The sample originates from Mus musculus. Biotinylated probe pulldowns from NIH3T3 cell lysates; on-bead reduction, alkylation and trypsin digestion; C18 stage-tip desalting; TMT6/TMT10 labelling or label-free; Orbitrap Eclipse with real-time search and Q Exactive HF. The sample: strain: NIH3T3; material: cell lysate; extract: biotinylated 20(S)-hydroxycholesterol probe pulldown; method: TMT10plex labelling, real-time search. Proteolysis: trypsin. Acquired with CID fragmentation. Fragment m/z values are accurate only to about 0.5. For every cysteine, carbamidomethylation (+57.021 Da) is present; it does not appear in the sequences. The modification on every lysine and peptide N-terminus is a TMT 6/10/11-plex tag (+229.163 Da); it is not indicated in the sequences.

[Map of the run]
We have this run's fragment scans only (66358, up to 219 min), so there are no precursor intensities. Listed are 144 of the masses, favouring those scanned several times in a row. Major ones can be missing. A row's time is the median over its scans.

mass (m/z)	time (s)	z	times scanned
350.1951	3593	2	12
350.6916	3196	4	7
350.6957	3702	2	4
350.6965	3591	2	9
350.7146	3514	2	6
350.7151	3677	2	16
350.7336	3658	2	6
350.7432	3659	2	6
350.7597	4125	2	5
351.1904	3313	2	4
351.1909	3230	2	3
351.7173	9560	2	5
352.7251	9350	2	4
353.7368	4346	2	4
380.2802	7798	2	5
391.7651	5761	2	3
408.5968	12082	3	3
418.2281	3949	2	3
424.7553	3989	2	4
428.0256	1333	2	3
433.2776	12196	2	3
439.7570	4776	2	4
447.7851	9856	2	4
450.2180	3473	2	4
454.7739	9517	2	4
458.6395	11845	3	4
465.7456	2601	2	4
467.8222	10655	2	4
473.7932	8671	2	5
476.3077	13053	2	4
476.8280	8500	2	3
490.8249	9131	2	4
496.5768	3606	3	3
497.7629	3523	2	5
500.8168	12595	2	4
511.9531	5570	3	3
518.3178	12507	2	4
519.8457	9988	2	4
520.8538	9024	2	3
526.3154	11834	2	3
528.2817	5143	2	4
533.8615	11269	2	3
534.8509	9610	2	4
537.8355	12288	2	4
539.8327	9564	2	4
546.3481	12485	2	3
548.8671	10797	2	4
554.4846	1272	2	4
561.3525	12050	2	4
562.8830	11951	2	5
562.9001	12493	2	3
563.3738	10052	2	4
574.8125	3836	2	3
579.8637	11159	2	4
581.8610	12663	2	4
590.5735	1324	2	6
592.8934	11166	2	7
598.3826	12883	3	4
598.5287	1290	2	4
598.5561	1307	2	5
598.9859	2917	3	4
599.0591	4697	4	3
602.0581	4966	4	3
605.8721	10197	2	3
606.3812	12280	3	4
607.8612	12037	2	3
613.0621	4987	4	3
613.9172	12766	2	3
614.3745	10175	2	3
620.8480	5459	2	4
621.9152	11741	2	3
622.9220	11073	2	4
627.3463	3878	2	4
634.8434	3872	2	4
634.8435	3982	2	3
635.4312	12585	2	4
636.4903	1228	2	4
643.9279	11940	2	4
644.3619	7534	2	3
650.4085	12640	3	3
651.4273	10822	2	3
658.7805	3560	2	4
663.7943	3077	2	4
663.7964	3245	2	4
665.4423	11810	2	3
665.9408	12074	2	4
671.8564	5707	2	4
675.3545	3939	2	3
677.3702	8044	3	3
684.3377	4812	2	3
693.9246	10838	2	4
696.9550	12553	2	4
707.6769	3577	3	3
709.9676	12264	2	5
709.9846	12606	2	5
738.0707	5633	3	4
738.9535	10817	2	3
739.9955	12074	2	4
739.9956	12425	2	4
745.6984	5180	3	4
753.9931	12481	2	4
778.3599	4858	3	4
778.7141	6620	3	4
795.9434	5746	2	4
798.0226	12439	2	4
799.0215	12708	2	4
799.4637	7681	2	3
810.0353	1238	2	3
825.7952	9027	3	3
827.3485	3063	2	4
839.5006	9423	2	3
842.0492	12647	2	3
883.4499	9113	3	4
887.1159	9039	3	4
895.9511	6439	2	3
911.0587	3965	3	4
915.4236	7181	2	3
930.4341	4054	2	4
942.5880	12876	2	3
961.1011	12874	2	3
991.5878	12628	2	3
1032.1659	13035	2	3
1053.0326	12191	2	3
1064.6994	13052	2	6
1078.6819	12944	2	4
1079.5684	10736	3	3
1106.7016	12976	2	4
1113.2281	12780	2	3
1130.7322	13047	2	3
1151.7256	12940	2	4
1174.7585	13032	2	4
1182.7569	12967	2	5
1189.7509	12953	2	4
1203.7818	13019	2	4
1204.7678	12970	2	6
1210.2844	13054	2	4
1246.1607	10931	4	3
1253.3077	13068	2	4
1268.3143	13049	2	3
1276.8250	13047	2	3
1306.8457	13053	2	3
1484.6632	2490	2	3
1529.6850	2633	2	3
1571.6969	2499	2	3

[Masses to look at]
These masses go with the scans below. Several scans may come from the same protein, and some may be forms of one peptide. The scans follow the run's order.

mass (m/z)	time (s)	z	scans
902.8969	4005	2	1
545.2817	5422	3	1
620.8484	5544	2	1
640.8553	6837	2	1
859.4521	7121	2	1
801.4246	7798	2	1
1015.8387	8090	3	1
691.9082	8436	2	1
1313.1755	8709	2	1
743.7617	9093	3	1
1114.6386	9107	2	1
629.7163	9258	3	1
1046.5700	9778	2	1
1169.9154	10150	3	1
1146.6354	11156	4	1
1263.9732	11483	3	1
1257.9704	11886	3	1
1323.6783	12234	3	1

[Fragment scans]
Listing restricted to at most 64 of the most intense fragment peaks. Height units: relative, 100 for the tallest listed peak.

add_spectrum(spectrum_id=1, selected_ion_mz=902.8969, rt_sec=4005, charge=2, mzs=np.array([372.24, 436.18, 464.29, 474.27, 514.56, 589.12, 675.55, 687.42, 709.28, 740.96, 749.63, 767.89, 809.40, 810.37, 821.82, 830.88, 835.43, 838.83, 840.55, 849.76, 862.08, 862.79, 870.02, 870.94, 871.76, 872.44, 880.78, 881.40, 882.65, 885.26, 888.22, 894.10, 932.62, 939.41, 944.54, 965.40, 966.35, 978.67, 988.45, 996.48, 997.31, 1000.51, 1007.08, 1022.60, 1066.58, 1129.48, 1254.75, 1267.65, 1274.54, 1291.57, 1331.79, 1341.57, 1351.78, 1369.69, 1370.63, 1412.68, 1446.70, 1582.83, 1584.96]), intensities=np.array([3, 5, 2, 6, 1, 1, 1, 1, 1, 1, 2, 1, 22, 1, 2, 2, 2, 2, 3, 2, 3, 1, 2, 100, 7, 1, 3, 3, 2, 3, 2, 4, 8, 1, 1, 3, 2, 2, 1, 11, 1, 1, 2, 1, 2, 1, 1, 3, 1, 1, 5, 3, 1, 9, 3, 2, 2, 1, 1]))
Call: EDGYDGVTSTDNM[Oxidation]R (prob. 99%)
Source protein: Transmembrane protein 106B (Tmem106b, Q80X71)
Fragment assignments: 809.40 (b5); 996.48 (y9); 1369.69 (b11); 474.27 (b2); 436.18 (y3); 894.10 (precursor-H2O^2+); 965.40 (b7); 1341.57 (a11); 1370.63 (b11 iso1); 840.55 (y7); 1066.58 (b8); 1446.70 (y13); 966.35 (b7 iso1); 997.31 (y9 iso1); 810.37 (b5 iso1)

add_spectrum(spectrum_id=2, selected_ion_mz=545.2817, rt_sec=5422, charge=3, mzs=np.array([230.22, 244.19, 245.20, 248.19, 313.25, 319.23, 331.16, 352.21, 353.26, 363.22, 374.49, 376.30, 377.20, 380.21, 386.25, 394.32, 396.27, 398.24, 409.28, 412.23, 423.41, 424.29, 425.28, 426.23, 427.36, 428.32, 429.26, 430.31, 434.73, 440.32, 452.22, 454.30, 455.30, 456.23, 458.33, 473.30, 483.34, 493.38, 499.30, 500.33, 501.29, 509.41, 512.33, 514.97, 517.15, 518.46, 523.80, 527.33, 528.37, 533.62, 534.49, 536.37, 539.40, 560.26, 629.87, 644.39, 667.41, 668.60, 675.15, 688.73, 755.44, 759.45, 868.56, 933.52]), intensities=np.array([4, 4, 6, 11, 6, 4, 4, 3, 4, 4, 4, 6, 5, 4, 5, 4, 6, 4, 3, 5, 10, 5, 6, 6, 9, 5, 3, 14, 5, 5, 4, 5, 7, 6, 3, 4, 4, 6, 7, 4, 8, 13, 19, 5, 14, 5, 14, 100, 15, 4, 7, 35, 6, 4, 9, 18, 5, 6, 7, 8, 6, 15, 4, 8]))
Call: M[Oxidation]SQYLENM[Oxidation]K (prob. 90%)
Source protein: NADH-cytochrome b5 reductase 3 (Cyb5r3, Q9DCN2)
Fragment assignments: 376.30 (y1); 755.44 (b4); 440.32 (y5^2+); 868.56 (b5)

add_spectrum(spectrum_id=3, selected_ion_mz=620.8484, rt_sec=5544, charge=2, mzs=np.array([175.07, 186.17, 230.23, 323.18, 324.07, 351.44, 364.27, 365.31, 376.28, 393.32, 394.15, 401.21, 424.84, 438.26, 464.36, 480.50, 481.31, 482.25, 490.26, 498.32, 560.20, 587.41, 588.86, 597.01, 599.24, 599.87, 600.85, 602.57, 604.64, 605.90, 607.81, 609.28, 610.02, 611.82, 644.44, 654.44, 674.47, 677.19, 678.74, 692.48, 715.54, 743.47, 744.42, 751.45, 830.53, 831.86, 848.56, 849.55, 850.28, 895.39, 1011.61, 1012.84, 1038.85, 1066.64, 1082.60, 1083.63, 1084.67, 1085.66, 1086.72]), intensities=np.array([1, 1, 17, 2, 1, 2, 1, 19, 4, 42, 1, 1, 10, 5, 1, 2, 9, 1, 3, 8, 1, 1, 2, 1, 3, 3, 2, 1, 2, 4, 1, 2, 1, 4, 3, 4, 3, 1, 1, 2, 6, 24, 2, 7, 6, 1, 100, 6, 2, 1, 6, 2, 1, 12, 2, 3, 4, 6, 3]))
Call: YPPGVPPER (prob. 99%)
Source protein: Prostaglandin G/H synthase 1 (Ptgs1, P22437)
Fragment assignments: 848.56 (y8); 393.32 (b1); 743.47 (b5); 365.31 (a1); 1066.64 (b8); 424.84 (y8^2+); 481.31 (y4-NH3); 498.32 (y4); 751.45 (y7); 830.53 (y8-H2O); 715.54 (a5); 849.55 (y8 iso1); 654.44 (y6); 611.82 (precursor-H2O^2+); 376.28 (y7^2+); 490.26 (b2); 644.44 (b4); 744.42 (b5 iso1); 394.15 (b1 iso1); 482.25 (y4-NH3 iso1)

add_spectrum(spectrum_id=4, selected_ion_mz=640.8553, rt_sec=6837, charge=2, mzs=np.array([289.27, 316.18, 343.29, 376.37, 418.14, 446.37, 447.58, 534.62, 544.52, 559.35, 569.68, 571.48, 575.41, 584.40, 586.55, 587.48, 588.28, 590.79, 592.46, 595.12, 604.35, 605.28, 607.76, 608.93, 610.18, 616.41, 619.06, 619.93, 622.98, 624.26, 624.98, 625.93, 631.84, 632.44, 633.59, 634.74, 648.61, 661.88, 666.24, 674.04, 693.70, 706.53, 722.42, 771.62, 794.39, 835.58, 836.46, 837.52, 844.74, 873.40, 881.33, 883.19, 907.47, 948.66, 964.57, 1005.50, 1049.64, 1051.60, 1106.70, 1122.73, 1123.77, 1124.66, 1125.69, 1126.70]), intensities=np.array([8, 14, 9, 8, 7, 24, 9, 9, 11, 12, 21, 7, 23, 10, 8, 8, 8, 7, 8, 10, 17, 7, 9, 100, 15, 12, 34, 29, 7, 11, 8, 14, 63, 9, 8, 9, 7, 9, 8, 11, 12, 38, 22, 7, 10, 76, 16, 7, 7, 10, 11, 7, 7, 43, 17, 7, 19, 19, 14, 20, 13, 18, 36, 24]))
Call: SEEFLITGR (prob. 99%)
Source protein: Metalloproteinase inhibitor 1 (Timp1, P12032)
Fragment assignments: 835.58 (y7); 631.84 (precursor-H2O^2+); 948.66 (b6); 706.53 (y6); 446.37 (b2 or y4); 575.41 (b3); 722.42 (b4); 1049.64 (b7); 964.57 (y8); 836.46 (y7 iso1); 1106.70 (b8); 559.35 (y5); 289.27 (a1)

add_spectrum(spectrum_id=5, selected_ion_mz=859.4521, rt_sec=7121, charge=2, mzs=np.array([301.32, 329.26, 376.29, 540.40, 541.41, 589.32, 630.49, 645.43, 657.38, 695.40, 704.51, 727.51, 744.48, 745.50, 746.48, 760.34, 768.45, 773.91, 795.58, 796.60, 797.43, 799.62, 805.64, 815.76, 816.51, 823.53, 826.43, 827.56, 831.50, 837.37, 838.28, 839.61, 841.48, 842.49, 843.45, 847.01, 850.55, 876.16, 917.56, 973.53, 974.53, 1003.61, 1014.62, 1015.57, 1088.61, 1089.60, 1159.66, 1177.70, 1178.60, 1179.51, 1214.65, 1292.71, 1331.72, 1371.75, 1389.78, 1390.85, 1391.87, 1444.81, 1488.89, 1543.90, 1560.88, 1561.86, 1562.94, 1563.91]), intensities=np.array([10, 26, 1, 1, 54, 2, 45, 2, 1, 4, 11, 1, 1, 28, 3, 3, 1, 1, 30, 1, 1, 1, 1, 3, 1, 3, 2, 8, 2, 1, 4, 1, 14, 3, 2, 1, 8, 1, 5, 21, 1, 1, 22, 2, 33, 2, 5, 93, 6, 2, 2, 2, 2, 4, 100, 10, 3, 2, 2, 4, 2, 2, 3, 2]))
Call: VPDYPGDDGSVLVR (prob. 99%)
Source protein: Prostaglandin G/H synthase 1 (Ptgs1, P22437)
Fragment assignments: 1389.78 (y13); 1177.70 (y11); 541.41 (b3); 630.49 (y6); 1088.61 (b8); 745.50 (y7); 329.26 (b1); 1014.62 (y10); 973.53 (b7); 841.48 (b6-NH3); 704.51 (b4); 301.32 (a1); 1390.85 (y13 iso1); 850.55 (precursor-H2O^2+); 1178.60 (y11 iso1); 1159.66 (y11-H2O); 917.56 (y9); 695.40 (y13^2+); 1543.90 (b13); 1371.75 (y13-H2O); 746.48 (y7 iso1); 1331.72 (b11); 1292.71 (y12); 1444.81 (b12); 1214.65 (b10-H2O); 1015.57 (y10 iso1); 1089.60 (b8 iso1); 974.53 (b7 iso1)

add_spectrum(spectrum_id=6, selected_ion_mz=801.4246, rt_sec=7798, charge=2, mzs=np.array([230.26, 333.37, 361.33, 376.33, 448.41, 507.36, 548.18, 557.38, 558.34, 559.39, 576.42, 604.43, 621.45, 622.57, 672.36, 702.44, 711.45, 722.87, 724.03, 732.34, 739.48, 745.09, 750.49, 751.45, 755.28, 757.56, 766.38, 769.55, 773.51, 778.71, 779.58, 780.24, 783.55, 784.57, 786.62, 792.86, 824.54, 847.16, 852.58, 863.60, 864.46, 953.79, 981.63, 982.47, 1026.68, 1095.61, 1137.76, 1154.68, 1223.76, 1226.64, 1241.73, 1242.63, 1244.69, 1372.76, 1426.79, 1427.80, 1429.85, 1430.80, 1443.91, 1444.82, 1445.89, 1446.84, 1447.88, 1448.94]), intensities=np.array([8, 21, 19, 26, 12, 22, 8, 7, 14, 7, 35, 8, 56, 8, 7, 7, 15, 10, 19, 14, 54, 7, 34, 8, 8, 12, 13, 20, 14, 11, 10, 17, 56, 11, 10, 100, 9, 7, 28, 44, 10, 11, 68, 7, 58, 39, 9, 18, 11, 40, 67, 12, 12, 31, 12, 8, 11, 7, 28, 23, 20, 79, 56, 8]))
Call: MSQYLENMK (prob. 99%)
Source protein: NADH-cytochrome b5 reductase 3 (Cyb5r3, Q9DCN2)
Fragment assignments: 792.86 (precursor-H2O^2+); 981.63 (b6); 1241.73 (y8); 1026.68 (y6); 621.45 (y3); 739.48 (b4); 863.60 (y5); 1226.64 (b8); 1095.61 (b7); 576.42 (b3); 750.49 (y4); 852.58 (b5); 376.33 (y1); 507.36 (y2); 333.37 (a1); 361.33 (b1); 1154.68 (y7); 711.45 (a4); 558.34 (b3-H2O); 1242.63 (y8 iso1); 448.41 (b2); 1223.76 (y8-H2O); 864.46 (y5 iso1); 1137.76 (y7-NH3); 824.54 (a5); 604.43 (y3-NH3); 622.57 (y3 iso1); 751.45 (y4 iso1); 982.47 (b6 iso1)

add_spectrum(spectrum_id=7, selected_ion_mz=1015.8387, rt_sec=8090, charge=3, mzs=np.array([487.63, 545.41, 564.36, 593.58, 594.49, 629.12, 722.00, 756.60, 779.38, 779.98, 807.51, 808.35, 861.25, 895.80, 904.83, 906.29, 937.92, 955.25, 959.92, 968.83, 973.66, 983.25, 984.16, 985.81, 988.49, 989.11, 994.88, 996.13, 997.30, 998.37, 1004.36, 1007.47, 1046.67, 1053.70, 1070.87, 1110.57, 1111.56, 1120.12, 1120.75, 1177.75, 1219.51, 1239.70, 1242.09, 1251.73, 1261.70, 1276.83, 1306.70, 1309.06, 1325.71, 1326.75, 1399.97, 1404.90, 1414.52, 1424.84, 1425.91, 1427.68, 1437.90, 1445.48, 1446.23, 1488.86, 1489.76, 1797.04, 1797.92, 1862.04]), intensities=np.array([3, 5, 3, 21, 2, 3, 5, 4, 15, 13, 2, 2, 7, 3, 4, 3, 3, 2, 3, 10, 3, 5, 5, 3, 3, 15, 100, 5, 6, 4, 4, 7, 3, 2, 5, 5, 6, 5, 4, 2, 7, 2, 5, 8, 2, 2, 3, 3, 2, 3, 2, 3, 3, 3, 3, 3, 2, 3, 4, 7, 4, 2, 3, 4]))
Call: TVDKAPDAWDYSQGFVNEEM[Oxidation]IR (prob. 99%)
Source protein: NADH-cytochrome b5 reductase 3 (Cyb5r3, Q9DCN2)
Fragment assignments: 593.58 (b7^2+); 779.38 (b10^2+); 968.83 (b13^2+); 861.25 (b11^2+); 1488.86 (y12); 997.30 (b14^2+); 545.41 (b3); 1120.12 (b16^2+); 722.00 (b9^2+); 1110.57 (y9); 904.83 (b12^2+); 1489.76 (y12 iso1); 629.12 (b8^2+); 1425.91 (b9-NH3); 973.66 (b5); 1424.84 (b9-H2O); 564.36 (y4); 487.63 (b5^2+); 1325.71 (y11); 807.51 (y6)

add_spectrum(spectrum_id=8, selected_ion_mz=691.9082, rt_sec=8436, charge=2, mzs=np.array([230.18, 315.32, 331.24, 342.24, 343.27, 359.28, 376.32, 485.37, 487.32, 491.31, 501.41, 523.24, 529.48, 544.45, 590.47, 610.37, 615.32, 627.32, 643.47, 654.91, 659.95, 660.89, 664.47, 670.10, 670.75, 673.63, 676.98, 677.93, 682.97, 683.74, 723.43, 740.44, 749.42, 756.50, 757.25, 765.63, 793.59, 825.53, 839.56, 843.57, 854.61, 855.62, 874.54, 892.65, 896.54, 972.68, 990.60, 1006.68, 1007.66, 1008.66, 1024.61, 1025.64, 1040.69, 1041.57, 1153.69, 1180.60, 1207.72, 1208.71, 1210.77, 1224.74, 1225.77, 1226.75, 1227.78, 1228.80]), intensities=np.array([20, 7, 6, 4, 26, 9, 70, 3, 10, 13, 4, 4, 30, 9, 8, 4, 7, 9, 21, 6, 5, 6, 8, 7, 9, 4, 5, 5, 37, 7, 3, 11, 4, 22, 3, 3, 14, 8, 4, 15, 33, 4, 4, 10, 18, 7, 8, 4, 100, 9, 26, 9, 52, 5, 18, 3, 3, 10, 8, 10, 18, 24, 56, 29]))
Call: LWYTVDK (prob. 95%)
Source protein: NADH-cytochrome b5 reductase 3 (Cyb5r3, Q9DCN2)
Fragment assignments: 1007.66 (b6); 376.32 (y1); 1040.69 (y6); 682.97 (precursor-H2O^2+); 854.61 (y5); 529.48 (b2); 343.27 (b1); 793.59 (b4); 491.31 (y2); 892.65 (b5); 359.28 (y1-NH3); 1008.66 (b6 iso1); 664.47 (a3); 590.47 (y3); 990.60 (b6-NH3); 315.32 (a1); 1041.57 (y6 iso1); 501.41 (a2); 673.63 (y4-H2O); 855.62 (y5 iso1); 874.54 (b5-H2O); 765.63 (a4)

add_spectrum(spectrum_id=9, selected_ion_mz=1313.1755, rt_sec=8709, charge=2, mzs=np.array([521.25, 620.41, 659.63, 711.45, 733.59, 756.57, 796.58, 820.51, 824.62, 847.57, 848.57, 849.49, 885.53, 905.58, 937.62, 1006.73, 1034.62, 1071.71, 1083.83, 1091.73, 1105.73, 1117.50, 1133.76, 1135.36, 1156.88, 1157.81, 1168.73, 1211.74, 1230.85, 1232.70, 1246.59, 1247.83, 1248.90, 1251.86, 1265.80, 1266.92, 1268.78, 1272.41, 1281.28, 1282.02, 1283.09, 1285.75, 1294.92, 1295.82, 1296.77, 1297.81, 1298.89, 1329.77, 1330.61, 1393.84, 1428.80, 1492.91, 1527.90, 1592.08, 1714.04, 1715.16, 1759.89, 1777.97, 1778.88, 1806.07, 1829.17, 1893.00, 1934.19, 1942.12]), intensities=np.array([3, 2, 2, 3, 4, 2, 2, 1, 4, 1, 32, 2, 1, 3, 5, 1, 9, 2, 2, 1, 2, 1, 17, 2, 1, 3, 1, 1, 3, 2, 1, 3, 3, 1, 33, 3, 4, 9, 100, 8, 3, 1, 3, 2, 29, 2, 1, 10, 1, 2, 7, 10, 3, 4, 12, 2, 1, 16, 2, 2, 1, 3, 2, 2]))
Call: YQVLDGEVYPPSVEQASVLM[Oxidation]R (prob. 99%)
Source protein: Prostaglandin G/H synthase 1 (Ptgs1, P22437)
Fragment assignments: 848.57 (b5); 1296.77 (b9); 1133.76 (b8); 1777.97 (y16); 1492.91 (y13); 1329.77 (y12); 1034.62 (b7); 733.59 (b4); 1268.78 (a9); 521.25 (b2); 905.58 (b6); 1893.00 (y17); 1778.88 (y16 iso1); 1297.81 (b9 iso1); 796.58 (y14^2+); 1393.84 (b10); 620.41 (b3); 849.49 (b5 iso1); 1330.61 (y12 iso1)

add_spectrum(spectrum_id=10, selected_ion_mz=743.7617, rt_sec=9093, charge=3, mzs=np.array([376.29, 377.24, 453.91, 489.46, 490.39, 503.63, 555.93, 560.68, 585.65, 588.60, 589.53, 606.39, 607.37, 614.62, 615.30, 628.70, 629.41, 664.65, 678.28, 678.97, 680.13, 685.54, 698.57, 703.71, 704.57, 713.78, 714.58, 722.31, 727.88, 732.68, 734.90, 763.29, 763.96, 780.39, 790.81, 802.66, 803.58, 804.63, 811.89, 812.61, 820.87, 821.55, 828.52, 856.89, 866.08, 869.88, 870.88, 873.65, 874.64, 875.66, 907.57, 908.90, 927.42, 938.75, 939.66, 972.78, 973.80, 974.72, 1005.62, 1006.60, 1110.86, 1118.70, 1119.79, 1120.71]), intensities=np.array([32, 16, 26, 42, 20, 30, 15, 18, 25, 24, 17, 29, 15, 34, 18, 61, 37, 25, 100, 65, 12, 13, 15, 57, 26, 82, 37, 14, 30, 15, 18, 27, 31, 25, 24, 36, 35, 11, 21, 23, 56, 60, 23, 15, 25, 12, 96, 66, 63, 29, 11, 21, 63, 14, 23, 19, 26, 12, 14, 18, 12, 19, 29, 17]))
Call: N[Deamidated]FDYHVLHVAVDVIK with an M+1 precursor (prob. 60%); else NFDYHVLHVAVDVIK with an M+2 precursor (prob. 25%)
The 1 Da shift has two readings: isotope or deamidation.
Source protein: Prostaglandin G/H synthase 1 (Ptgs1, P22437)
Fragment assignments, assuming the first: 678.28 (b9^2+); 870.88 (b13^2+); 713.78 (b10^2+); 873.65 (y6); 927.42 (b14^2+); 628.70 (b8^2+ or y14^3+); 703.71 (y4); 820.87 (b12^2+); 489.46 (y2); 802.66 (y5); 376.29 (y1); 1119.79 (b7); 704.57 (y4 iso1); 588.60 (y3); 811.89 (y12^2+ or b12-H2O^2+); 972.78 (y7); 1006.60 (b6); 560.68 (b7^2+); 1120.71 (b7 iso1); 685.54 (y4-H2O); 907.57 (b5)

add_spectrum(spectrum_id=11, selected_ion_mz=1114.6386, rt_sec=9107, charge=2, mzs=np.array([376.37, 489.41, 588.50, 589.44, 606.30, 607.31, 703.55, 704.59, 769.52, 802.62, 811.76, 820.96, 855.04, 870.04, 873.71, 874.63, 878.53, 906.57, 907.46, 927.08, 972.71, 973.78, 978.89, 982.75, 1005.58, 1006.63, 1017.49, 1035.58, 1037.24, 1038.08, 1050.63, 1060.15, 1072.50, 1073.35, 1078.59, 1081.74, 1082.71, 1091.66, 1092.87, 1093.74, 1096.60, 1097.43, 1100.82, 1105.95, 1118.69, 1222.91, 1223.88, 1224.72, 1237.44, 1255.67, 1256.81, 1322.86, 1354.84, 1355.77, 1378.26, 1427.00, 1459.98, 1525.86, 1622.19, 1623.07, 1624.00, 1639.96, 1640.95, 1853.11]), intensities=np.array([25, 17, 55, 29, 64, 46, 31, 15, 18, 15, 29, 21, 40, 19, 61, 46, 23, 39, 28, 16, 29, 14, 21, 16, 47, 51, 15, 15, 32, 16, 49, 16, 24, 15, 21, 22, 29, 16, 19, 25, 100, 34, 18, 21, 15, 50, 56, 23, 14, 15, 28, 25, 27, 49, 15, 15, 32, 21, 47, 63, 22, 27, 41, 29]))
Call: NFDYHVLHVAVDVIK with an M+1 precursor (prob. 99%)
Source protein: Prostaglandin G/H synthase 1 (Ptgs1, P22437)
Fragment assignments: 606.30 (b3); 873.71 (y6); 588.50 (y3); 1222.91 (y9); 1622.19 (y12); 1005.58 (b6); 906.57 (b5); 703.55 (y4); 811.76 (y12^2+); 972.71 (y7); 907.46 (b5 iso1); 1354.84 (b9); 1639.96 (b12); 376.37 (y1); 878.53 (a5); 870.04 (b13^2+); 769.52 (b4); 489.41 (y2); 1118.69 (b7); 802.62 (y5); 1255.67 (b8); 704.59 (y4 iso1); 973.78 (y7 iso1)

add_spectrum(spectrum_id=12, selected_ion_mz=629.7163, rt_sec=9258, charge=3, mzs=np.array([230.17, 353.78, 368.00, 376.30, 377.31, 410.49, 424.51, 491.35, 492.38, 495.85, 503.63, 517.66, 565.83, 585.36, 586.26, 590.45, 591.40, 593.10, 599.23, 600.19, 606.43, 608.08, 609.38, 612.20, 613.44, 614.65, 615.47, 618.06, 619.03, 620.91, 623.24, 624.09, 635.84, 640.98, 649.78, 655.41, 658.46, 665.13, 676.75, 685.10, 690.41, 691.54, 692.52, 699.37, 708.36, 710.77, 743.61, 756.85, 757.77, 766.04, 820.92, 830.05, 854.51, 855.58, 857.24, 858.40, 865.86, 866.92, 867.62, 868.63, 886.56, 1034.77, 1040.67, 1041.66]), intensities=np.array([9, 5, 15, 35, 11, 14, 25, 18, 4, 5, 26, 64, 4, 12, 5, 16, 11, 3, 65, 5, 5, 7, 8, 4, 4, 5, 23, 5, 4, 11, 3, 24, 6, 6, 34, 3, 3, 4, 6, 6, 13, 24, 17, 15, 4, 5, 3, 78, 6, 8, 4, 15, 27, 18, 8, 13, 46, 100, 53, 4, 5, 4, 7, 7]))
Relative to scan 8, this peptide measures about 504.33 Da heavier. Shared peaks include that scan's y1, y2, y3, y5 and y6.
Call: FKLWYTVDK (prob. 99%)
Source protein: NADH-cytochrome b5 reductase 3 (Cyb5r3, Q9DCN2)
Fragment assignments: 756.85 (b8^2+); 599.23 (b5^2+); 517.66 (b4^2+); 376.30 (y1); 649.78 (b6^2+); 854.51 (y5); 424.51 (b3^2+); 691.54 (y4); 624.09 (precursor-H2O^3+); 855.58 (y5 iso1); 491.35 (y2); 590.45 (y3); 699.37 (b7^2+); 368.00 (b2^2+); 690.41 (b7-NH3^2+ or b7-H2O^2+); 1040.67 (y6); 492.38 (y2 iso1)

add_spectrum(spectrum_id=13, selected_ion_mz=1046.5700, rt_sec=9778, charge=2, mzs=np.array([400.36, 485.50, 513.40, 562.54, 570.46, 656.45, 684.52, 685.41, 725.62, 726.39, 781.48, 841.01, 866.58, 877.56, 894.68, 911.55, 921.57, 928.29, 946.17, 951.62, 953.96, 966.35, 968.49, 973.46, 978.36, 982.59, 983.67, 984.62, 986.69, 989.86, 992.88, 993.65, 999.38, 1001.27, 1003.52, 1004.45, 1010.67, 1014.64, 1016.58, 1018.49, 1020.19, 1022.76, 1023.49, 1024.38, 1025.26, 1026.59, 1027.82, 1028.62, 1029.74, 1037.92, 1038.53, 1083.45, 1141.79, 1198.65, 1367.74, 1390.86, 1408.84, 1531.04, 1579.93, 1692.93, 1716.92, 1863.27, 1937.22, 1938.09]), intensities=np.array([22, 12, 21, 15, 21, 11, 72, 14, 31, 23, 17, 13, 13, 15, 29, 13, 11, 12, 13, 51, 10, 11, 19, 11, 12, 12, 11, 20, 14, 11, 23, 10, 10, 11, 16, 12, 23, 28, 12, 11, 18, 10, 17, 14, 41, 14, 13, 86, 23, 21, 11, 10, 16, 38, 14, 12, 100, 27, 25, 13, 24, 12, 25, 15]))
Call: GLLGNPICSPEYWK (prob. 99%)
Source protein: Prostaglandin G/H synthase 1 (Ptgs1, P22437)
Fragment assignments: 1408.84 (y9); 684.52 (b5); 951.62 (y5); 1198.65 (y7); 725.62 (y3); 894.68 (b7); 1579.93 (y11); 1716.92 (b13); 400.36 (b2); 1037.92 (precursor-H2O^2+); 570.46 (b4); 513.40 (b3); 781.48 (b6); 1141.79 (b9); 877.56 (b7-NH3); 562.54 (y2); 1367.74 (b11); 685.41 (b5 iso1); 1692.93 (y12); 485.50 (a3); 656.45 (y8^2+ or a5)

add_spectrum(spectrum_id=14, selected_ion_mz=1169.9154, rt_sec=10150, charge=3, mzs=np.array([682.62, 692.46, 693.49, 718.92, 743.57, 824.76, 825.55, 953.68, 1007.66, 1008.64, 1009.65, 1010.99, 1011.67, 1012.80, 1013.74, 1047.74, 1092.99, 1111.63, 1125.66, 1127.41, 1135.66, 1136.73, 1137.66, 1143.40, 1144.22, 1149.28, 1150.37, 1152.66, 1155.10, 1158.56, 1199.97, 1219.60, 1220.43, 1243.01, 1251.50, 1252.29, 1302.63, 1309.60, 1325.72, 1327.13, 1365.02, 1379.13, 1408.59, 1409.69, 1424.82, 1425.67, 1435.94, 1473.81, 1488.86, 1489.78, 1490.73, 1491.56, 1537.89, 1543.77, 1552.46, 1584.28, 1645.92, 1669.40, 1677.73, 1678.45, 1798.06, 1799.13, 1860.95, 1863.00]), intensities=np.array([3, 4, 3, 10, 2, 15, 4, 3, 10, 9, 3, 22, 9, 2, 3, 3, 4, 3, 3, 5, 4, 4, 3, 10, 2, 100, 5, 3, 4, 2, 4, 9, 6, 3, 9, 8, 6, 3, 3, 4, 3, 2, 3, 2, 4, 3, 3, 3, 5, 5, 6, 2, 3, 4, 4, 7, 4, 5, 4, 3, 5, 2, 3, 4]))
Relative to scan 7, the neutral mass is about 462.23 Da heavier. Shared peaks include scan 7's y11 and y12. Moved by the same mass, divided by the ion's charge: scan 7's b3 to 1007.66 (b6 here), b5 to 1435.94 (b8 here), b5^2+ to 718.92 (b8^2+ here), b7^2+ to 824.76 (b10^2+ here), b10^2+ to 1010.99 (b13^2+ here).
Call: LWYTVDKAPDAWDYSQGFVNEEM[Oxidation]IR (prob. 90%)
Source protein: NADH-cytochrome b5 reductase 3 (Cyb5r3, Q9DCN2)
Fragment assignments: 1010.99 (b13^2+); 824.76 (b10^2+); 1007.66 (b6); 718.92 (b8^2+); 1219.60 (b17-NH3^2+ or b17-H2O^2+); 1251.50 (y19^2+); 1489.78 (y12 iso1); 1488.86 (y12); 692.46 (b3); 1135.66 (b15^2+); 1860.95 (y15); 1435.94 (b8); 1325.72 (y11)

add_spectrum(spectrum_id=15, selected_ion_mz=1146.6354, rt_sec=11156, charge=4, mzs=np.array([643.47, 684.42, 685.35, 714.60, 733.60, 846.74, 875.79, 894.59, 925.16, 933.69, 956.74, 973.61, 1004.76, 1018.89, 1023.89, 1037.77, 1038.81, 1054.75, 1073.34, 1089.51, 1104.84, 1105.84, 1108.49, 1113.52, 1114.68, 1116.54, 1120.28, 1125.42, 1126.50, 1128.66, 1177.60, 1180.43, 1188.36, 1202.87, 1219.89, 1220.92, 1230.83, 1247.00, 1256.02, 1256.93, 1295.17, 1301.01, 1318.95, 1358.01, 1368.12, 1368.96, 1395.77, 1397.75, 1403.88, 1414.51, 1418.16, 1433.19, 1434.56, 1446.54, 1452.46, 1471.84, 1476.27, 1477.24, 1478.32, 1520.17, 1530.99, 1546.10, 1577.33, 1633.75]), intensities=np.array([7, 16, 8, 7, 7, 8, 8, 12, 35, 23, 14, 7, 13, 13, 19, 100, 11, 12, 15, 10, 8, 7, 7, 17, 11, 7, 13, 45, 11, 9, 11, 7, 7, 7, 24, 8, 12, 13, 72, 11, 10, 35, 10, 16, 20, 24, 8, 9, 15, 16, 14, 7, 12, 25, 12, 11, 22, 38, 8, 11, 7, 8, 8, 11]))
Call: GLLGNPICSPEYWKPSTFGGDVGFNLVNTASLKK (prob. 99%)
Source protein: Prostaglandin G/H synthase 1 (Ptgs1, P22437)
Fragment assignments: 1037.77 (b14^2+); 1256.02 (y20^2+); 925.16 (y13^2+); 1301.01 (y29^3+); 1446.54 (b23^2+); 1219.89 (y7); 933.69 (y4); 1368.12 (b21^2+); 1113.52 (y17^2+); 684.42 (b5); 1358.01 (y31^3+); 1073.34 (y23^3+); 1418.16 (b22^2+); 956.74 (y21^3+); 1018.89 (y22^3+); 1004.76 (y5); 1434.56 (y21^2+); 894.59 (b7); 1230.83 (y27^3+); 1054.75 (b8); 1633.75 (b26^2+); 1177.60 (y26^3+); 1520.17 (b24^2+); 1318.95 (y8); 846.74 (y3); 685.35 (b5 iso1); 1220.92 (y7 iso1); 875.79 (y12^2+); 1395.77 (y32^3+); 1546.10 (y10); 1180.43 (b17^2+); 1202.87 (y7-NH3); 733.60 (y2); 1433.19 (y33^3+); 1530.99 (b12)

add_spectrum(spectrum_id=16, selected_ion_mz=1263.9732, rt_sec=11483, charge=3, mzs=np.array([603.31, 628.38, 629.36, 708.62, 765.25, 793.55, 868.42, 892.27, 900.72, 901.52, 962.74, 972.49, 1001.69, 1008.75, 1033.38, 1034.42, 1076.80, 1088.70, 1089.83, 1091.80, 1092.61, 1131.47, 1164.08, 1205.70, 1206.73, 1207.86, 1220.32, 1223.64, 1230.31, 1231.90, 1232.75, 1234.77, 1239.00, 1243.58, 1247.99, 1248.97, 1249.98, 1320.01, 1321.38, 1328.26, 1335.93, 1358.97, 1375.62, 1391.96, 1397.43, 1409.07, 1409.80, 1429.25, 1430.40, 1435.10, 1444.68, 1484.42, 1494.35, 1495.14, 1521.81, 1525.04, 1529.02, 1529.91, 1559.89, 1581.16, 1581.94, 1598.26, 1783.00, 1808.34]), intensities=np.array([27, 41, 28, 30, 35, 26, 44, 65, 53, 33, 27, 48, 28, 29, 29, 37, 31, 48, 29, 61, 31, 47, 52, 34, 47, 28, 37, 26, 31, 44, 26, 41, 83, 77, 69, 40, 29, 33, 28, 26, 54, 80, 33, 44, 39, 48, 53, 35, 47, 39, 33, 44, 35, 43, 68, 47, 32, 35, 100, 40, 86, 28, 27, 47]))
Call: DHLPTPGEEPLILM[Oxidation]CGPPPMIQFACLPNLER with an M+2 precursor (prob. 70%); else DHLPTPGEEPLILMCGPPPM[Oxidation]IQFACLPNLER with an M+2 precursor (prob. 15%)
Too few site-determining ions to place the modification firmly.
Source protein: NADH-cytochrome b5 reductase 3 (Cyb5r3, Q9DCN2), if the peptide is right
Fragment assignments, assuming the first: 1243.58 (y21^2+); 892.27 (y15^2+); 972.49 (y8); 1409.07 (b23^2+); 628.38 (y5); 1581.16 (b26^2+); 1529.91 (b12 iso1); 1205.70 (b9); 1444.68 (b24^2+); 1529.02 (b12); 708.62 (b11^2+); 603.31 (b9^2+); 1783.00 (y15); 793.55 (b5)

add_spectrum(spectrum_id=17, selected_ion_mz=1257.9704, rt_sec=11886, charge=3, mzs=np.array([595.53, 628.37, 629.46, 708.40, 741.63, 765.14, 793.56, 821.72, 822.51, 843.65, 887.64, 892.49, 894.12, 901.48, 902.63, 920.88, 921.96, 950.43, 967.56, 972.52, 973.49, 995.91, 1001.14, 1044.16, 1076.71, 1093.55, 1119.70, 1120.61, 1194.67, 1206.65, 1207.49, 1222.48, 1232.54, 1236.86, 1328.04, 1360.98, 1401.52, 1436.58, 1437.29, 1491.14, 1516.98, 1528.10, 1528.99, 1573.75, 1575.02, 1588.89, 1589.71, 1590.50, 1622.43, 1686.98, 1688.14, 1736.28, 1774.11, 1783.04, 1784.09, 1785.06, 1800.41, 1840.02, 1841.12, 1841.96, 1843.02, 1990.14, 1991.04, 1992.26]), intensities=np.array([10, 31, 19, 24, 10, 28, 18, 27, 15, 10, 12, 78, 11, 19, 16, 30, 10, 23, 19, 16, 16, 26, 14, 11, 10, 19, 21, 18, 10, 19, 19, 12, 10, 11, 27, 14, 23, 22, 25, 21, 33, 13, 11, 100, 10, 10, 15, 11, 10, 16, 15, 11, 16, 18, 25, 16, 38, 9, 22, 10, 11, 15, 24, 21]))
Call: DHLPTPGEEPLILMCGPPPMIQFACLPNLER (prob. 99%)
Source protein: NADH-cytochrome b5 reductase 3 (Cyb5r3, Q9DCN2)
Fragment assignments: 628.37 (y5); 920.88 (y16^2+); 765.14 (b12^2+); 821.72 (b13^2+); 995.91 (b16^2+); 708.40 (b11^2+); 1436.58 (b24^2+); 1119.70 (y9); 1206.65 (b20^2+); 901.48 (y7); 1783.04 (y15); 793.56 (b5); 1120.61 (y9 iso1); 972.52 (y8); 1589.71 (y28^2+); 1990.14 (b16); 1044.16 (b17^2+); 741.63 (y6); 595.53 (b3); 843.65 (y14^2+); 1588.89 (y13); 1076.71 (b8); 1840.02 (y16)

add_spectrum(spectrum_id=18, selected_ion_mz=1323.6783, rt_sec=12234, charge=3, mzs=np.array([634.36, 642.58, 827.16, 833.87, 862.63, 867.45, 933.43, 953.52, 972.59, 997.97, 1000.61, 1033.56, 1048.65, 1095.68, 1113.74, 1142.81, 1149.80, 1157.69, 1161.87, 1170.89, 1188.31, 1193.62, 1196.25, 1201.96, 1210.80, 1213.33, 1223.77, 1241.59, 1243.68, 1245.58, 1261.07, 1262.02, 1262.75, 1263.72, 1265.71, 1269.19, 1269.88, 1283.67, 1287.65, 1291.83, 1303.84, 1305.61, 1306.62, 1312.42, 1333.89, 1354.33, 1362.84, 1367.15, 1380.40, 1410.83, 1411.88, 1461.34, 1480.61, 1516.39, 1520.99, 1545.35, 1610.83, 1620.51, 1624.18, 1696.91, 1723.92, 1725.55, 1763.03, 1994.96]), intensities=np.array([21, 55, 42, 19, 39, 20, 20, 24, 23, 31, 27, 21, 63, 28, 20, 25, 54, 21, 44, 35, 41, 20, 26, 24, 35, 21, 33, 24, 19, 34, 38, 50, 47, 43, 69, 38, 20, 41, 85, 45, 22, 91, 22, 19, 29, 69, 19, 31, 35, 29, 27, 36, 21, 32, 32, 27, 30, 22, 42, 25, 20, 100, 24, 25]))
Call: GLLEPQIDDPDSNLEEVIDEANALTSVDNLGSK (prob. 90%)
Source protein: Endonuclease domain-containing 1 protein (Endod1, Q8C522)
Fragment assignments: 1725.55 (b30^2+); 1354.33 (b23^2+); 1048.65 (y8); 642.58 (b4); 1149.80 (y9); 1262.02 (b21^2+); 1262.75 (y10); 1161.87 (b19^2+); 1263.72 (y10 iso1); 862.63 (y6); 1461.34 (b25^2+); 1380.40 (y24^2+); 1210.80 (b9); 997.97 (b16^2+); 1333.89 (y11); 1410.83 (b24^2+); 1095.68 (b8); 1545.35 (b27-H2O^2+); 1994.96 (b16); 1763.03 (y15)

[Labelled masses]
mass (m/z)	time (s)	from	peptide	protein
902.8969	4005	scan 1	EDGYDGVTSTDNM[Oxidation]R	Tmem106b
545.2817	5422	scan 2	M[Oxidation]SQYLENM[Oxidation]K	Cyb5r3
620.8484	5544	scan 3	YPPGVPPER	Ptgs1
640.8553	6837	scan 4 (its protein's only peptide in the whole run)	SEEFLITGR	Timp1 (rests on one peptide)
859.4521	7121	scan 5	VPDYPGDDGSVLVR	Ptgs1
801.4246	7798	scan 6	MSQYLENMK	Cyb5r3
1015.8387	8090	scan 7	TVDKAPDAWDYSQGFVNEEM[Oxidation]IR	Cyb5r3
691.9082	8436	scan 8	LWYTVDK	Cyb5r3
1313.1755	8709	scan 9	YQVLDGEVYPPSVEQASVLM[Oxidation]R	Ptgs1
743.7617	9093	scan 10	N[Deamidated]FDYHVLHVAVDVIK with an M+1 precursor (uncertain)	Ptgs1
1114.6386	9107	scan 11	NFDYHVLHVAVDVIK with an M+1 precursor	Ptgs1
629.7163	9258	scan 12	FKLWYTVDK	Cyb5r3
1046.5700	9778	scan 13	GLLGNPICSPEYWK	Ptgs1
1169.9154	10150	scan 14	LWYTVDKAPDAWDYSQGFVNEEM[Oxidation]IR	Cyb5r3
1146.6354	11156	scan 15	GLLGNPICSPEYWKPSTFGGDVGFNLVNTASLKK	Ptgs1
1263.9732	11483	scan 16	DHLPTPGEEPLILM[Oxidation]CGPPPMIQFACLPNLER with an M+2 precursor (uncertain)	Cyb5r3, if the peptide is right
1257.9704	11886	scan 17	DHLPTPGEEPLILMCGPPPMIQFACLPNLER	Cyb5r3
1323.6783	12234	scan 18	GLLEPQIDDPDSNLEEVIDEANALTSVDNLGSK	Endod1

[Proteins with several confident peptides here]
- Scans 2, 6, 7, 8, 12, 14 and 17: 6 peptides of NADH-cytochrome b5 reductase 3 (Cyb5r3, Q9DCN2). These scans cover residues 127-135 and 233-290 of its 301 residues. Scan 16 may belong here too.
- Scans 3, 5, 9, 10, 11, 13 and 15: 6 peptides of Prostaglandin G/H synthase 1 (Ptgs1, P22437). These scans cover residues 256-285, 441-455, 535-568 and 584-597 of its 602 residues.